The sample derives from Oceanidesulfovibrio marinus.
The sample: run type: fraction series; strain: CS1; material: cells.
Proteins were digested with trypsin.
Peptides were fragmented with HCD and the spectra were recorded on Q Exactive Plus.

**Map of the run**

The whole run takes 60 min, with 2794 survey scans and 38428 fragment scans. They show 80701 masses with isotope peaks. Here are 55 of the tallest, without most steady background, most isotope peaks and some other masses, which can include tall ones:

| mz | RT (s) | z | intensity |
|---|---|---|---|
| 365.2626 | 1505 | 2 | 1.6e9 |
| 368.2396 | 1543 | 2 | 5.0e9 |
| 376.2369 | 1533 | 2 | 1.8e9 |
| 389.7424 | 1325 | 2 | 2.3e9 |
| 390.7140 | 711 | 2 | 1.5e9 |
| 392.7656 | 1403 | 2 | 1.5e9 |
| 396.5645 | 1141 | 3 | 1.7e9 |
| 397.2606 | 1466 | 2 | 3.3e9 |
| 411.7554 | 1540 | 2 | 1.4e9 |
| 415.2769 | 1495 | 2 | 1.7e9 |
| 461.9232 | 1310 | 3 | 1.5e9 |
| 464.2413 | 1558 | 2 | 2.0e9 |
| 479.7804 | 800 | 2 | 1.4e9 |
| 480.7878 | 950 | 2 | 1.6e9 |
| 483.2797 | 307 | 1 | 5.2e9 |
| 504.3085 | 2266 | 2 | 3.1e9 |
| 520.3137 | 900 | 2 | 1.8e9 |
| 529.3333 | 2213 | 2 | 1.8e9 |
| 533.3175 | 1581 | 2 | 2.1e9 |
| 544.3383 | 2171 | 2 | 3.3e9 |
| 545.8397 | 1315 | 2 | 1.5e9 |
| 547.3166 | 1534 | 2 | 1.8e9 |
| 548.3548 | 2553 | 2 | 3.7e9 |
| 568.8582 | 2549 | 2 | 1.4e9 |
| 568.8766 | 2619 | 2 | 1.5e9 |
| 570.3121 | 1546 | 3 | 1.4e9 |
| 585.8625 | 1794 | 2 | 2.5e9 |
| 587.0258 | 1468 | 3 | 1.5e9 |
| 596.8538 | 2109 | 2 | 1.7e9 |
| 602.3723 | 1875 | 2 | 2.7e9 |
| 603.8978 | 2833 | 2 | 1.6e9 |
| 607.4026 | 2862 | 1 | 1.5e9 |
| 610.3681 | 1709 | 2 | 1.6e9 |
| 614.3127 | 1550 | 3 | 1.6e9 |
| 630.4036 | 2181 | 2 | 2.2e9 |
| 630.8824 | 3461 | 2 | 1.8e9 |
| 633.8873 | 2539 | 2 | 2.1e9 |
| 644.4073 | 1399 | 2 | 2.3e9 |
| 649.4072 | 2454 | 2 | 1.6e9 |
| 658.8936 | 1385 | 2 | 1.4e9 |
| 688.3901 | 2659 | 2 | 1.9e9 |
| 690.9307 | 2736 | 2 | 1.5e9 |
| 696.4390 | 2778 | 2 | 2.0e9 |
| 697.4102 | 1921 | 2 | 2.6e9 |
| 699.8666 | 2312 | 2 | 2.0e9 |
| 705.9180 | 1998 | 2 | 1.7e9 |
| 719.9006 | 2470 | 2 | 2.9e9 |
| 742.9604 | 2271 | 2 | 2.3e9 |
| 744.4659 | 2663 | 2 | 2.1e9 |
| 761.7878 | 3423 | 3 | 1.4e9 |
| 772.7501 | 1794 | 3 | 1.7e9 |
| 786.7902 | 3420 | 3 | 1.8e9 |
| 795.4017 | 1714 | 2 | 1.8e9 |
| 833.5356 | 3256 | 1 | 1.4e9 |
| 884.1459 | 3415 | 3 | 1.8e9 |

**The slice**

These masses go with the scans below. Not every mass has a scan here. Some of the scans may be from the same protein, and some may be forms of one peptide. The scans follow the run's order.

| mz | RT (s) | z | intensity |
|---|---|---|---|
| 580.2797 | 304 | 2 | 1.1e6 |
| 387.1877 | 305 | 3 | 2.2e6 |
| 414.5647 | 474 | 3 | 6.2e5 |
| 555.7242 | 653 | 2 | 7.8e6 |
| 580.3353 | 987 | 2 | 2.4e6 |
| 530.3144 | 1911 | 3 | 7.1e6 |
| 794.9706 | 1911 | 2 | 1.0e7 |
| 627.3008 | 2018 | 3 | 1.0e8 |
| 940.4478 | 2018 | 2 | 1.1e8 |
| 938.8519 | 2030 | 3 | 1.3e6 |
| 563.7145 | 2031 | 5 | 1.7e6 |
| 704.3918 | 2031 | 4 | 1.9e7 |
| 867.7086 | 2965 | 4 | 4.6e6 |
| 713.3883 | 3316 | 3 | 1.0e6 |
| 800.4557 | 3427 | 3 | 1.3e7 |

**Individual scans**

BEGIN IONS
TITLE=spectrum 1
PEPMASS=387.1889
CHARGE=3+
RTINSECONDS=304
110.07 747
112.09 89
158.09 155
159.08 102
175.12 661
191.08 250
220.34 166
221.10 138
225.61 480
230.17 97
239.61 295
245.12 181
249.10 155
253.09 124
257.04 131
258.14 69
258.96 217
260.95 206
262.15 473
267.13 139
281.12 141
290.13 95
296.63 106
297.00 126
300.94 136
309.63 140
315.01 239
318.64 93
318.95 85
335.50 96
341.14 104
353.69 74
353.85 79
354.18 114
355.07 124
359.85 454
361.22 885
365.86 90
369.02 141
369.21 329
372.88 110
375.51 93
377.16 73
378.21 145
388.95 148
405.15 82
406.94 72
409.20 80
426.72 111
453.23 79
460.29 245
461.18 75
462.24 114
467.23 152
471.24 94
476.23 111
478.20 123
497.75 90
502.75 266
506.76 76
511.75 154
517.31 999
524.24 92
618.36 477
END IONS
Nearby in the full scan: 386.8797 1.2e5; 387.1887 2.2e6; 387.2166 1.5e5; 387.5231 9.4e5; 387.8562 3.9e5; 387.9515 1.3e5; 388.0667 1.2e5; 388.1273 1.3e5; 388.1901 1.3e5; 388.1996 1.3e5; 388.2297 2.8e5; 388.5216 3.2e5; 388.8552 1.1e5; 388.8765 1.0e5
Proposed peptide: M[Oxidation]AADHTGVVSR
How sure: 99%
Other candidates: none close
Interpreted peaks:
| m/z | ion |
|---|---|
| 110.07 | imm(H) |
| 112.09 | imm(R-NH3) |
| 158.09 | y1-NH3 |
| 159.08 | int(TG) |
| 175.12 | y1 |
| 191.08 | a2 |
| 245.12 | y2-NH3 |
| 253.09 | int(DH) |
| 258.14 | int(TGV) |
| 262.15 | y2 |
| 341.14 | b4-CH4SO |
| 361.22 | y3 |
| 365.86 | p-CH4SO+++ |
| 369.21 | y7-H2O++ |
| 378.21 | y7++ |
| 426.72 | y8-H2O++ |
| 460.29 | y4 |
| 462.24 | y9-H2O++ |
| 471.24 | y9++ |
| 478.20 | b5-CH4SO |
| 497.75 | y10-H2O++ |
| 506.76 | y10++ |
| 517.31 | y5 |
| 618.36 | y6 |

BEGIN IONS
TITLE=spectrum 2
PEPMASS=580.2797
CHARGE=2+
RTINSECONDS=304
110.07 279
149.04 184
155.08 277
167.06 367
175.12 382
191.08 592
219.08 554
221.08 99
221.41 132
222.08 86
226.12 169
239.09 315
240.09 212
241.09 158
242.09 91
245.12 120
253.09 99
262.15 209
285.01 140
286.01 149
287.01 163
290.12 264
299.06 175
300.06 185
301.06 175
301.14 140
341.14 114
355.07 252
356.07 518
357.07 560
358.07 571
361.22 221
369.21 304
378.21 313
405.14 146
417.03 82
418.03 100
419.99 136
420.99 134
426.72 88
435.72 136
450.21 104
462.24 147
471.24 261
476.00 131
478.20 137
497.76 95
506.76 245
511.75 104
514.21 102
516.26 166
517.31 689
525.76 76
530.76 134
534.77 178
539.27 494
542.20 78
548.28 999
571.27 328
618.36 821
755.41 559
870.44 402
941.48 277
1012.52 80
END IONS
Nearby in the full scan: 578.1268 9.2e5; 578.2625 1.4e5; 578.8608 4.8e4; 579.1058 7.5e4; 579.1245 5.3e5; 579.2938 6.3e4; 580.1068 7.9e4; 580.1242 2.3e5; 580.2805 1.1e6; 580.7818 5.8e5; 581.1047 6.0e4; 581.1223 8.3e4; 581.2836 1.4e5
Same neutral mass as scan 1, in a different charge state and at about the same time. Shared peaks include scan 1's y1, y2, y3, y5, y6, y7++, y9++ and y10++.
Proposed peptide: M[Oxidation]AADHTGVVSR
How sure: 99%
Other candidates: none close
Interpreted peaks:
| m/z | ion |
|---|---|
| 110.07 | imm(H) |
| 155.08 | b2-CH4SO |
| 175.12 | y1 |
| 191.08 | a2 |
| 219.08 | b2 |
| 226.12 | b3-CH4SO |
| 245.12 | y2-NH3 |
| 253.09 | int(DH) |
| 262.15 | y2 |
| 290.12 | b3 |
| 341.14 | b4-CH4SO |
| 361.22 | y3 |
| 369.21 | y7-H2O++ |
| 378.21 | y7++ |
| 405.14 | b4 |
| 426.72 | y8-H2O++ |
| 435.72 | y8++ |
| 462.24 | y9-H2O++ |
| 471.24 | y9++ |
| 478.20 | b5-CH4SO |
| 497.76 | y10-H2O++ |
| 506.76 | y10++ |
| 514.21 | a5 |
| 517.31 | y5 |
| 542.20 | b5 |
| 548.28 | p-CH4SO++ |
| 571.27 | p-H2O++ |
| 618.36 | y6 |
| 755.41 | y7 |
| 870.44 | y8 |
| 941.48 | y9 |
| 1012.52 | y10 |

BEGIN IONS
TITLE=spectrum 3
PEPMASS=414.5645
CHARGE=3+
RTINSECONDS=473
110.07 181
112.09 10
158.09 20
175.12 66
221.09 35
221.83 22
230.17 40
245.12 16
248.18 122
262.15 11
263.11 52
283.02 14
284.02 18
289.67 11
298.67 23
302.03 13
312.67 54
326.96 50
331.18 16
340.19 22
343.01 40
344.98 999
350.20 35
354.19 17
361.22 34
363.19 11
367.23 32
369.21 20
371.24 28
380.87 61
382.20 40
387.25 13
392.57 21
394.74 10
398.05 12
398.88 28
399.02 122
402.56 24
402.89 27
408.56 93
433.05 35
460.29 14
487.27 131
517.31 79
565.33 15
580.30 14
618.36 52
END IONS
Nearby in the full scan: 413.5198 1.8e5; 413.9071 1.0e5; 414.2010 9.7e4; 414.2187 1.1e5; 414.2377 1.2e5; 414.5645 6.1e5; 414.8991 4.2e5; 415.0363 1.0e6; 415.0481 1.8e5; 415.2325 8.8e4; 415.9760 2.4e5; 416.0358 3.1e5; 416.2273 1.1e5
Relative to scan 1, this peptide measures about 82.13 Da heavier. Shared peaks include that scan's y1, y2, y3, y4, y5 and y6.
Proposed peptide: [TMT6plex]-AADHTGVVSR
How sure: 99%
Other candidates: none close
Interpreted peaks:
| m/z | ion |
|---|---|
| 110.07 | imm(H) |
| 112.09 | imm(R-NH3) |
| 158.09 | y1-NH3 |
| 175.12 | y1 |
| 230.17 | intact tag |
| 245.12 | y2-NH3 |
| 262.15 | y2 |
| 312.67 | b4++ |
| 354.19 | b5-H2O++ |
| 361.22 | y3 |
| 363.19 | b5++ |
| 369.21 | y7-H2O++ |
| 408.56 | p-H2O+++ |
| 460.29 | y4 |
| 487.27 | b3 |
| 517.31 | y5 |
| 618.36 | y6 |

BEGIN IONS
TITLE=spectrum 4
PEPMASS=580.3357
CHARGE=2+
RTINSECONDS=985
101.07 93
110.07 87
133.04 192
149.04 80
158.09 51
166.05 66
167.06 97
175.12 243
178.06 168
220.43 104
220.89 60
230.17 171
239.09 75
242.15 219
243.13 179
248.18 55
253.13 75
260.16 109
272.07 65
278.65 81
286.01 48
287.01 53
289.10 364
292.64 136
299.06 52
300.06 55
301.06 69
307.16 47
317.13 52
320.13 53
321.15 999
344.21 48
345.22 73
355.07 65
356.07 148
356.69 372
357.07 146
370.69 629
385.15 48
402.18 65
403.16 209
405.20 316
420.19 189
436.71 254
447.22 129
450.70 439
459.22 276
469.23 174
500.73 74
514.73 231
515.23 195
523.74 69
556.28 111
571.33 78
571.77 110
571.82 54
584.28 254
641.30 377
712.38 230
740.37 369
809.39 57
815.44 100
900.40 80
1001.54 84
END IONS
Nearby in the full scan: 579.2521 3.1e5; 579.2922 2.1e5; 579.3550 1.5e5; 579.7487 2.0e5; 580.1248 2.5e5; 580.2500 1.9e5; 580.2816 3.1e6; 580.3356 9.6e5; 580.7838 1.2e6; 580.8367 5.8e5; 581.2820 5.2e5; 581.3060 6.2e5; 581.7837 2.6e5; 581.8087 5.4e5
Proposed peptide: no confident match

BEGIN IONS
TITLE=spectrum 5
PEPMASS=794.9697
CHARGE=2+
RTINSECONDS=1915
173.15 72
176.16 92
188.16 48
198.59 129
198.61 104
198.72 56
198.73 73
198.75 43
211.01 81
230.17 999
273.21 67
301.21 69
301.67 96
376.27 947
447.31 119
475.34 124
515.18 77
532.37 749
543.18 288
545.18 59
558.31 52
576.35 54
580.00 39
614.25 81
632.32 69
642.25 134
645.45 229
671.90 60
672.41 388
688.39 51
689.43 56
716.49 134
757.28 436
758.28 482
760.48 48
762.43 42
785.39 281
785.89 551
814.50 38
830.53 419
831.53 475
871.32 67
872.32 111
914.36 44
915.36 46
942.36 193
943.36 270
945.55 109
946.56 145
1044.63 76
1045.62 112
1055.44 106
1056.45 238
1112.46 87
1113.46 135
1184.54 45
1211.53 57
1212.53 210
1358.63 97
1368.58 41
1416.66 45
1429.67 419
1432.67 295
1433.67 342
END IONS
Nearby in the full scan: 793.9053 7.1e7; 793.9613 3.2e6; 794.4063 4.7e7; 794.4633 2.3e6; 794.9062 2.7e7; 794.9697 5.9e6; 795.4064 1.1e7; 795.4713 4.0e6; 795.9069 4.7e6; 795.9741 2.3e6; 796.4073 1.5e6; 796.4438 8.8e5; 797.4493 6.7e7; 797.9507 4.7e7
Proposed peptide: [TMT6plex]-AQETVAAIEAK[TMT6plex]
How sure: 99%
Other candidates: none close
Interpreted peaks:
| m/z | ion |
|---|---|
| 230.17 | intact tag |
| 273.21 | a1 |
| 301.21 | b1 |
| 376.27 | y1 |
| 447.31 | y2 |
| 558.31 | b3 |
| 576.35 | y3 |
| 672.41 | y4-NH3 |
| 760.48 | y5 |

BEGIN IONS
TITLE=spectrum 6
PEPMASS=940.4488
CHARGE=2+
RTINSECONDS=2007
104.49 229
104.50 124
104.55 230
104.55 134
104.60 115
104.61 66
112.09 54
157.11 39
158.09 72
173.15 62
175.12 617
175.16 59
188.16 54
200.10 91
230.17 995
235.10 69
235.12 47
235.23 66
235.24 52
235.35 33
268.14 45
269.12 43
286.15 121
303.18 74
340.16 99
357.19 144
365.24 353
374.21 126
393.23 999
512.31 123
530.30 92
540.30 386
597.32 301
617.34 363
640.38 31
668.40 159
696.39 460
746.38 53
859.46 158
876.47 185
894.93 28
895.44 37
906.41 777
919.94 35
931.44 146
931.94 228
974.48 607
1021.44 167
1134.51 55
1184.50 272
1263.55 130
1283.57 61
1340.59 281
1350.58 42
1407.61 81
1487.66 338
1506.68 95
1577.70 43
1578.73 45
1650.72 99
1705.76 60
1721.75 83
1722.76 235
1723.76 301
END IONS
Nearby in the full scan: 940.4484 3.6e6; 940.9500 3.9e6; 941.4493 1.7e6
Proposed peptide: [TMT6plex]-YFGVYDC[Carbamidomethyl]ESGVAQR
How sure: 99%
Other candidates: none close
Interpreted peaks:
| m/z | ion |
|---|---|
| 112.09 | imm(R-NH3) |
| 157.11 | y1-H2O |
| 158.09 | y1-NH3 |
| 175.12 | y1 |
| 200.10 | int(AQ) |
| 230.17 | intact tag |
| 286.15 | y2-NH3 |
| 303.18 | y2 |
| 357.19 | y3-NH3 |
| 365.24 | a1 |
| 374.21 | y3 |
| 393.23 | b1 |
| 512.31 | a2 |
| 530.30 | y5 |
| 540.30 | b2 |
| 597.32 | b3 |
| 617.34 | y6 |
| 668.40 | a4 |
| 696.39 | b4 |
| 746.38 | y7 |
| 859.46 | b5 |
| 906.41 | y8 |
| 931.44 | p-H2O++ |
| 931.94 | p-NH3++ |
| 974.48 | b6 |
| 1021.44 | y9 |
| 1134.51 | b7 |
| 1184.50 | y10 |
| 1263.55 | b8 |
| 1283.57 | y11 |
| 1340.59 | y12 |
| 1350.58 | b9 |
| 1407.61 | b10 |
| 1487.66 | y13 |
| 1506.68 | b11 |
| 1577.70 | b12 |
| 1705.76 | b13 |

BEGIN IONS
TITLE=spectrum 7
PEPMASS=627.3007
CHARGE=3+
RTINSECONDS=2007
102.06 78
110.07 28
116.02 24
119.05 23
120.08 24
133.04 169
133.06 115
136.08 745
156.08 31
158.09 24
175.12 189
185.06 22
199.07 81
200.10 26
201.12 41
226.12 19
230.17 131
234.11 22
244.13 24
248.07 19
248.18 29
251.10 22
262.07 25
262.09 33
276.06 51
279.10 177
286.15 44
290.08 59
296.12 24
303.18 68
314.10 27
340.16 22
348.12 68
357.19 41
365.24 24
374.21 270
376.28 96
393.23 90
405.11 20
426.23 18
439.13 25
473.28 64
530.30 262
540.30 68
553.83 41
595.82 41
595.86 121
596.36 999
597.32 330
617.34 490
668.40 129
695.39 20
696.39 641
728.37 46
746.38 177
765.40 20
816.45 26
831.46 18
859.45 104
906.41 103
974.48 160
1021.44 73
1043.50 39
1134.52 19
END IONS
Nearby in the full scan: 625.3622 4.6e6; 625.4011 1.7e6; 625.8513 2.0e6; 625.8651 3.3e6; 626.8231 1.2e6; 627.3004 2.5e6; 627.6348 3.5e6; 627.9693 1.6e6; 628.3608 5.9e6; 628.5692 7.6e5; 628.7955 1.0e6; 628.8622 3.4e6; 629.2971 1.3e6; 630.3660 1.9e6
Same neutral mass as scan 6, in a different charge state and at about the same time. The peaks in common include that scan's y1, y2, y3, y5, y6, y7, y8 and y9.
Proposed peptide: [TMT6plex]-YFGVYDC[Carbamidomethyl]ESGVAQR
How sure: 99%
Other candidates: none close
Interpreted peaks:
| m/z | ion |
|---|---|
| 102.06 | imm(E) |
| 120.08 | imm(F) |
| 133.04 | imm(C(cam)) |
| 136.08 | imm(Y) |
| 158.09 | y1-NH3 |
| 175.12 | y1 |
| 200.10 | int(AQ) |
| 226.12 | int(SGV-H2O) |
| 230.17 | intact tag |
| 244.13 | int(SGV) |
| 248.07 | int(DC[Carbamidomethyl]-CO) |
| 251.10 | int(YD-CO) |
| 262.09 | int(C[Carbamidomethyl]E-CO) |
| 276.06 | int(DC[Carbamidomethyl]) |
| 279.10 | int(YD) |
| 286.15 | y2-NH3 |
| 290.08 | int(C[Carbamidomethyl]E) |
| 303.18 | y2 |
| 357.19 | y3-NH3 |
| 365.24 | a1 |
| 374.21 | y3 |
| 393.23 | b1 |
| 405.11 | int(DC[Carbamidomethyl]E) |
| 439.13 | int(YDC[Carbamidomethyl]) |
| 473.28 | y4 |
| 530.30 | y5 |
| 540.30 | b2 |
| 597.32 | b3 |
| 617.34 | y6 |
| 668.40 | a4 |
| 696.39 | b4 |
| 728.37 | y7-H2O |
| 746.38 | y7 |
| 831.46 | a5 |
| 859.45 | b5 |
| 906.41 | y8 |
| 974.48 | b6 |
| 1021.44 | y9 |
| 1134.52 | b7 |

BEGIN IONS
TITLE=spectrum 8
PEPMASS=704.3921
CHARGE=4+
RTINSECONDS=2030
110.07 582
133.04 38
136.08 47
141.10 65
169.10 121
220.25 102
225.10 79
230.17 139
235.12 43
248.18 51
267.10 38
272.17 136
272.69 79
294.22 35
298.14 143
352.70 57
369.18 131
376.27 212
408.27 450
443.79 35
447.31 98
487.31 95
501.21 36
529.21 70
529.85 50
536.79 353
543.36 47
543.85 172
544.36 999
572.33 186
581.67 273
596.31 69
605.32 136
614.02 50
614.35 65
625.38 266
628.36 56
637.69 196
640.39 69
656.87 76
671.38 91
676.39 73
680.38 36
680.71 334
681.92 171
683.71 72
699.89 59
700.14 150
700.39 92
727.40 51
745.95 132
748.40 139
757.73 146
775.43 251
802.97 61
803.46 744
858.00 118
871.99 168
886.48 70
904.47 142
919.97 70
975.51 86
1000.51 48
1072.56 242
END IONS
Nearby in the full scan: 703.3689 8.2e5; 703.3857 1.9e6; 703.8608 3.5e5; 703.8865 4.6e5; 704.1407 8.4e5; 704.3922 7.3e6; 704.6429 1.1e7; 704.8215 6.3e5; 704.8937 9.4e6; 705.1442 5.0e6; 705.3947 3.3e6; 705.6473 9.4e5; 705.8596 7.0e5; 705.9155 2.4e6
Proposed peptide: [TMT6plex]-K[TMT6plex]LDASIYLQDHPAEAC[Carbamidomethyl]PAK[TMT6plex]
How sure: 99%
Other candidates: none close
Interpreted peaks:
| m/z | ion |
|---|---|
| 110.07 | imm(H) |
| 133.04 | imm(C(cam)) |
| 136.08 | imm(Y) |
| 141.10 | int(PA-CO) |
| 169.10 | int(PA) |
| 230.17 | intact tag |
| 235.12 | int(HP) |
| 272.69 | y3++ |
| 294.22 | b1++ |
| 298.14 | int(PAE) |
| 352.70 | y4++ |
| 369.18 | int(PAEA) |
| 376.27 | y1 |
| 408.27 | b3++ |
| 443.79 | b4++ |
| 447.31 | y2 |
| 487.31 | b5++ |
| 529.21 | int(PAEAC[Carbamidomethyl]) |
| 536.79 | y8++ |
| 543.85 | b6++ |
| 544.36 | y3 |
| 581.67 | b11+++ |
| 596.31 | y9-H2O++ |
| 605.32 | y9++ |
| 614.02 | b12+++ |
| 614.35 | b12+++ 13C |
| 625.38 | b7++ |
| 637.69 | b13+++ |
| 680.71 | b14+++ |
| 681.92 | b8++ |
| 699.89 | p-H2O++++ |
| 700.14 | p-NH3++++ |
| 700.39 | p-NH3++++ 13C |
| 745.95 | b9++ |
| 757.73 | b16+++ |
| 775.43 | y5 |
| 803.46 | b10++ |
| 871.99 | b11++ |
| 904.47 | y6 |
| 975.51 | y7 |
| 1000.51 | y16++ |
| 1072.56 | y8 |

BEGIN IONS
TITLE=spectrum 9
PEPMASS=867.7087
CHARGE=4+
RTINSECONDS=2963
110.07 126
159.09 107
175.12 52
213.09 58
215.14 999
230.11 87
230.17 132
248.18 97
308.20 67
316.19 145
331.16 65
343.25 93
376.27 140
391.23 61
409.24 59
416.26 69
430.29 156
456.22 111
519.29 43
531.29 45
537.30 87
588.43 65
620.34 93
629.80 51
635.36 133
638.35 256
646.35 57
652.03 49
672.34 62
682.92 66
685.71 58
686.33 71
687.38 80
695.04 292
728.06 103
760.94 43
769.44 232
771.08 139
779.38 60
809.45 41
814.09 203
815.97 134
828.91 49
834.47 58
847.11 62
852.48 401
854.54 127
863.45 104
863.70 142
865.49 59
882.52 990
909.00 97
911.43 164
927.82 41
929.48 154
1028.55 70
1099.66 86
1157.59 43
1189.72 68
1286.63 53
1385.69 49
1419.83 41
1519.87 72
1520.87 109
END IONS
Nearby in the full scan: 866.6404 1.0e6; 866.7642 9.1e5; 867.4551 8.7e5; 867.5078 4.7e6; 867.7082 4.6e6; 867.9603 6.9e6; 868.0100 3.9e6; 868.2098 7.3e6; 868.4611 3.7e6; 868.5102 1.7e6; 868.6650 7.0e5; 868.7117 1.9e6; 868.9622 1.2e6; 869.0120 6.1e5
Proposed peptide: [TMT6plex]-ARAISGQVASSVEELSHEVEEVNQGVDIQR with an M+2 precursor
How sure: 90%
Other candidates: none close
Interpreted peaks:
| m/z | ion |
|---|---|
| 110.07 | imm(H) |
| 175.12 | y1 |
| 230.17 | intact tag |
| 416.26 | y3 |
| 531.29 | y4 |
| 687.38 | y6 |
| 929.48 | y8 |
| 1028.55 | y9 |
| 1157.59 | y10 |
| 1286.63 | y11 |
| 1385.69 | y12 |

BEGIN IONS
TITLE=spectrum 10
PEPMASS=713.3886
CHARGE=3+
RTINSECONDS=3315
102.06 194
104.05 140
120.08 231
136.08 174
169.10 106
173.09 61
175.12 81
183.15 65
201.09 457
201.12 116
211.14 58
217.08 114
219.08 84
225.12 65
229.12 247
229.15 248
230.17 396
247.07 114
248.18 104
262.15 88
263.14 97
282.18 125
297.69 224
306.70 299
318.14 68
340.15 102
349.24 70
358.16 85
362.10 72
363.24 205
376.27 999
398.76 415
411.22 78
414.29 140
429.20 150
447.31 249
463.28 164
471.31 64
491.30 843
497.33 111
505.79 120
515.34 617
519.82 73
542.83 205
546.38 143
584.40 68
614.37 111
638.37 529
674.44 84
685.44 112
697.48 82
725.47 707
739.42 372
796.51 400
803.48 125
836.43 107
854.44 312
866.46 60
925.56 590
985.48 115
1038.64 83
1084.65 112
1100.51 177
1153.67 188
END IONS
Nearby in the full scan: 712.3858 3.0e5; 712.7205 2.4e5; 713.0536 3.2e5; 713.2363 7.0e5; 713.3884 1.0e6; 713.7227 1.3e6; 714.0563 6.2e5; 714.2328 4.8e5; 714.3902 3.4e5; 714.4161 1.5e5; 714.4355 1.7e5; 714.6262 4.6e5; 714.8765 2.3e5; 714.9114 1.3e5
Proposed peptide: [TMT6plex]-ALTPIAELDMDTFDK[TMT6plex]
How sure: 99%
Other candidates: none close
Interpreted peaks:
| m/z | ion |
|---|---|
| 102.06 | imm(E) |
| 104.05 | imm(M) |
| 120.08 | imm(F) |
| 173.09 | int(AE-CO) |
| 183.15 | int(PI-CO) |
| 201.09 | int(AE) |
| 201.12 | int(LD-CO) |
| 211.14 | int(PI) |
| 217.08 | int(DT) |
| 219.08 | int(DM-CO) |
| 229.12 | int(LD) |
| 230.17 | intact tag |
| 247.07 | int(DM) |
| 282.18 | int(PIA) |
| 340.15 | int(ELD-H2O) |
| 358.16 | int(ELD) |
| 362.10 | int(DMD) |
| 376.27 | y1 |
| 411.22 | int(PIAE) |
| 414.29 | b2 |
| 429.20 | int(AELD) |
| 491.30 | y2 |
| 497.33 | b3-H2O |
| 515.34 | b3 |
| 638.37 | y3 |
| 697.48 | a5 |
| 725.47 | b5 |
| 739.42 | y4 |
| 796.51 | b6 |
| 836.43 | y5-H2O |
| 854.44 | y5 |
| 925.56 | b7 |
| 985.48 | y6 |
| 1038.64 | b8 |
| 1100.51 | y7 |
| 1153.67 | b9 |

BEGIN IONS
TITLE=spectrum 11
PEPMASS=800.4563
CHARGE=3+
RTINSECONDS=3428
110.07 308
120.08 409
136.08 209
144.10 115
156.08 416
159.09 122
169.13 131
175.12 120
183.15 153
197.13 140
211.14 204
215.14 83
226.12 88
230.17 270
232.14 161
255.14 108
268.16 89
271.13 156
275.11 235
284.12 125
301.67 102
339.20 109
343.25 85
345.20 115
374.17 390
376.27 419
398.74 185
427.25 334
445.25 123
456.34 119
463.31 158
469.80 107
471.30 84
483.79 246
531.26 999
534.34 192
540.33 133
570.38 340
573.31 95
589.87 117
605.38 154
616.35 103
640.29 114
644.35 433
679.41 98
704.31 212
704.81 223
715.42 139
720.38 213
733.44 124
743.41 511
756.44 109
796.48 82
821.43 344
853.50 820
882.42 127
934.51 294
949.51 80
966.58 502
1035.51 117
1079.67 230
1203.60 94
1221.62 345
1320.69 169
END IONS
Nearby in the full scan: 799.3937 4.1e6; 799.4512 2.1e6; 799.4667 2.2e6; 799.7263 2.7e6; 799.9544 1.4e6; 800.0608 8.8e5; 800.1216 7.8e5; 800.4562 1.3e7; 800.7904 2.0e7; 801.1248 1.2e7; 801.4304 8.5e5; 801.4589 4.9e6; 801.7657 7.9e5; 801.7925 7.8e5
Proposed peptide: [TMT6plex]-IINPEGILVGTEITFQNVGR
How sure: 99%
Other candidates: none close
Interpreted peaks:
| m/z | ion |
|---|---|
| 120.08 | imm(F) |
| 175.12 | y1 |
| 230.17 | intact tag |
| 232.14 | y2 |
| 284.12 | int(PEG) |
| 343.25 | b1 |
| 445.25 | y4 |
| 456.34 | b2 |
| 570.38 | b3 |
| 573.31 | y5 |
| 720.38 | y6 |
| 796.48 | b5 |
| 821.43 | y7 |
| 853.50 | b6 |
| 934.51 | y8 |
| 966.58 | b7 |
| 1079.67 | b8 |
| 1203.60 | y11-H2O |
| 1221.62 | y11 |
| 1320.69 | y12 |

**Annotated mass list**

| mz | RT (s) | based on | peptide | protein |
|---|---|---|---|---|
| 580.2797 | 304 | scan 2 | M[Oxidation]AADHTGVVSR | Alkyl hydroperoxide reductase C (A0A6P1ZEE0) |
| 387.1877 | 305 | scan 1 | M[Oxidation]AADHTGVVSR | Alkyl hydroperoxide reductase C (A0A6P1ZEE0) |
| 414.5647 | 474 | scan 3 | [TMT6plex]-AADHTGVVSR | Alkyl hydroperoxide reductase C (A0A6P1ZEE0) |
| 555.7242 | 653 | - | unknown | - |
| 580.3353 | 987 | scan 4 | unknown | - |
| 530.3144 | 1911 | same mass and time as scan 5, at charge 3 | [TMT6plex]-AQETVAAIEAK[TMT6plex] | SDR family oxidoreductase (A0ABX6NFR4) |
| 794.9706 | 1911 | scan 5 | [TMT6plex]-AQETVAAIEAK[TMT6plex] | SDR family oxidoreductase (A0ABX6NFR4) |
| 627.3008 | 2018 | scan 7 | [TMT6plex]-YFGVYDC[Carbamidomethyl]ESGVAQR | Alkyl hydroperoxide reductase C (A0A6P1ZEE0) |
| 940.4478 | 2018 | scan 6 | [TMT6plex]-YFGVYDC[Carbamidomethyl]ESGVAQR | Alkyl hydroperoxide reductase C (A0A6P1ZEE0) |
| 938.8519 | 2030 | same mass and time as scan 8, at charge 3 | [TMT6plex]-K[TMT6plex]LDASIYLQDHPAEAC[Carbamidomethyl]PAK[TMT6plex] | Alkyl hydroperoxide reductase C (A0A6P1ZEE0) |
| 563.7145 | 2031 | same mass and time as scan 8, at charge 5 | [TMT6plex]-K[TMT6plex]LDASIYLQDHPAEAC[Carbamidomethyl]PAK[TMT6plex] | Alkyl hydroperoxide reductase C (A0A6P1ZEE0) |
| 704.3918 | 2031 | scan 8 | [TMT6plex]-K[TMT6plex]LDASIYLQDHPAEAC[Carbamidomethyl]PAK[TMT6plex] | Alkyl hydroperoxide reductase C (A0A6P1ZEE0) |
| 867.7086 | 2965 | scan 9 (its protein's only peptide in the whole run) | [TMT6plex]-ARAISGQVASSVEELSHEVEEVNQGVDIQR with an M+2 precursor | Bacteriohemerythrin (A0ABX6NL59) (rests on one peptide) |
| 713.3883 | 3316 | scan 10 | [TMT6plex]-ALTPIAELDMDTFDK[TMT6plex] | SDR family oxidoreductase (A0ABX6NFR4) |
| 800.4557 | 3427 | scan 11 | [TMT6plex]-IINPEGILVGTEITFQNVGR | Alkyl hydroperoxide reductase C (A0A6P1ZEE0) |

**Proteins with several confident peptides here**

- Scans 1, 2, 3, 6, 7, 8 and 11: 5 peptides of Alkyl hydroperoxide reductase C (DQK91_12665, A0A6P1ZEE0). These scans cover residues 118-142, 146-165 and 173-191 of its 214 residues.
- Scans 5 and 10: 2 peptides of SDR family oxidoreductase (E8L03_11175, A0ABX6NFR4). These scans cover residues 46-56 and 98-112 of its 249 residues.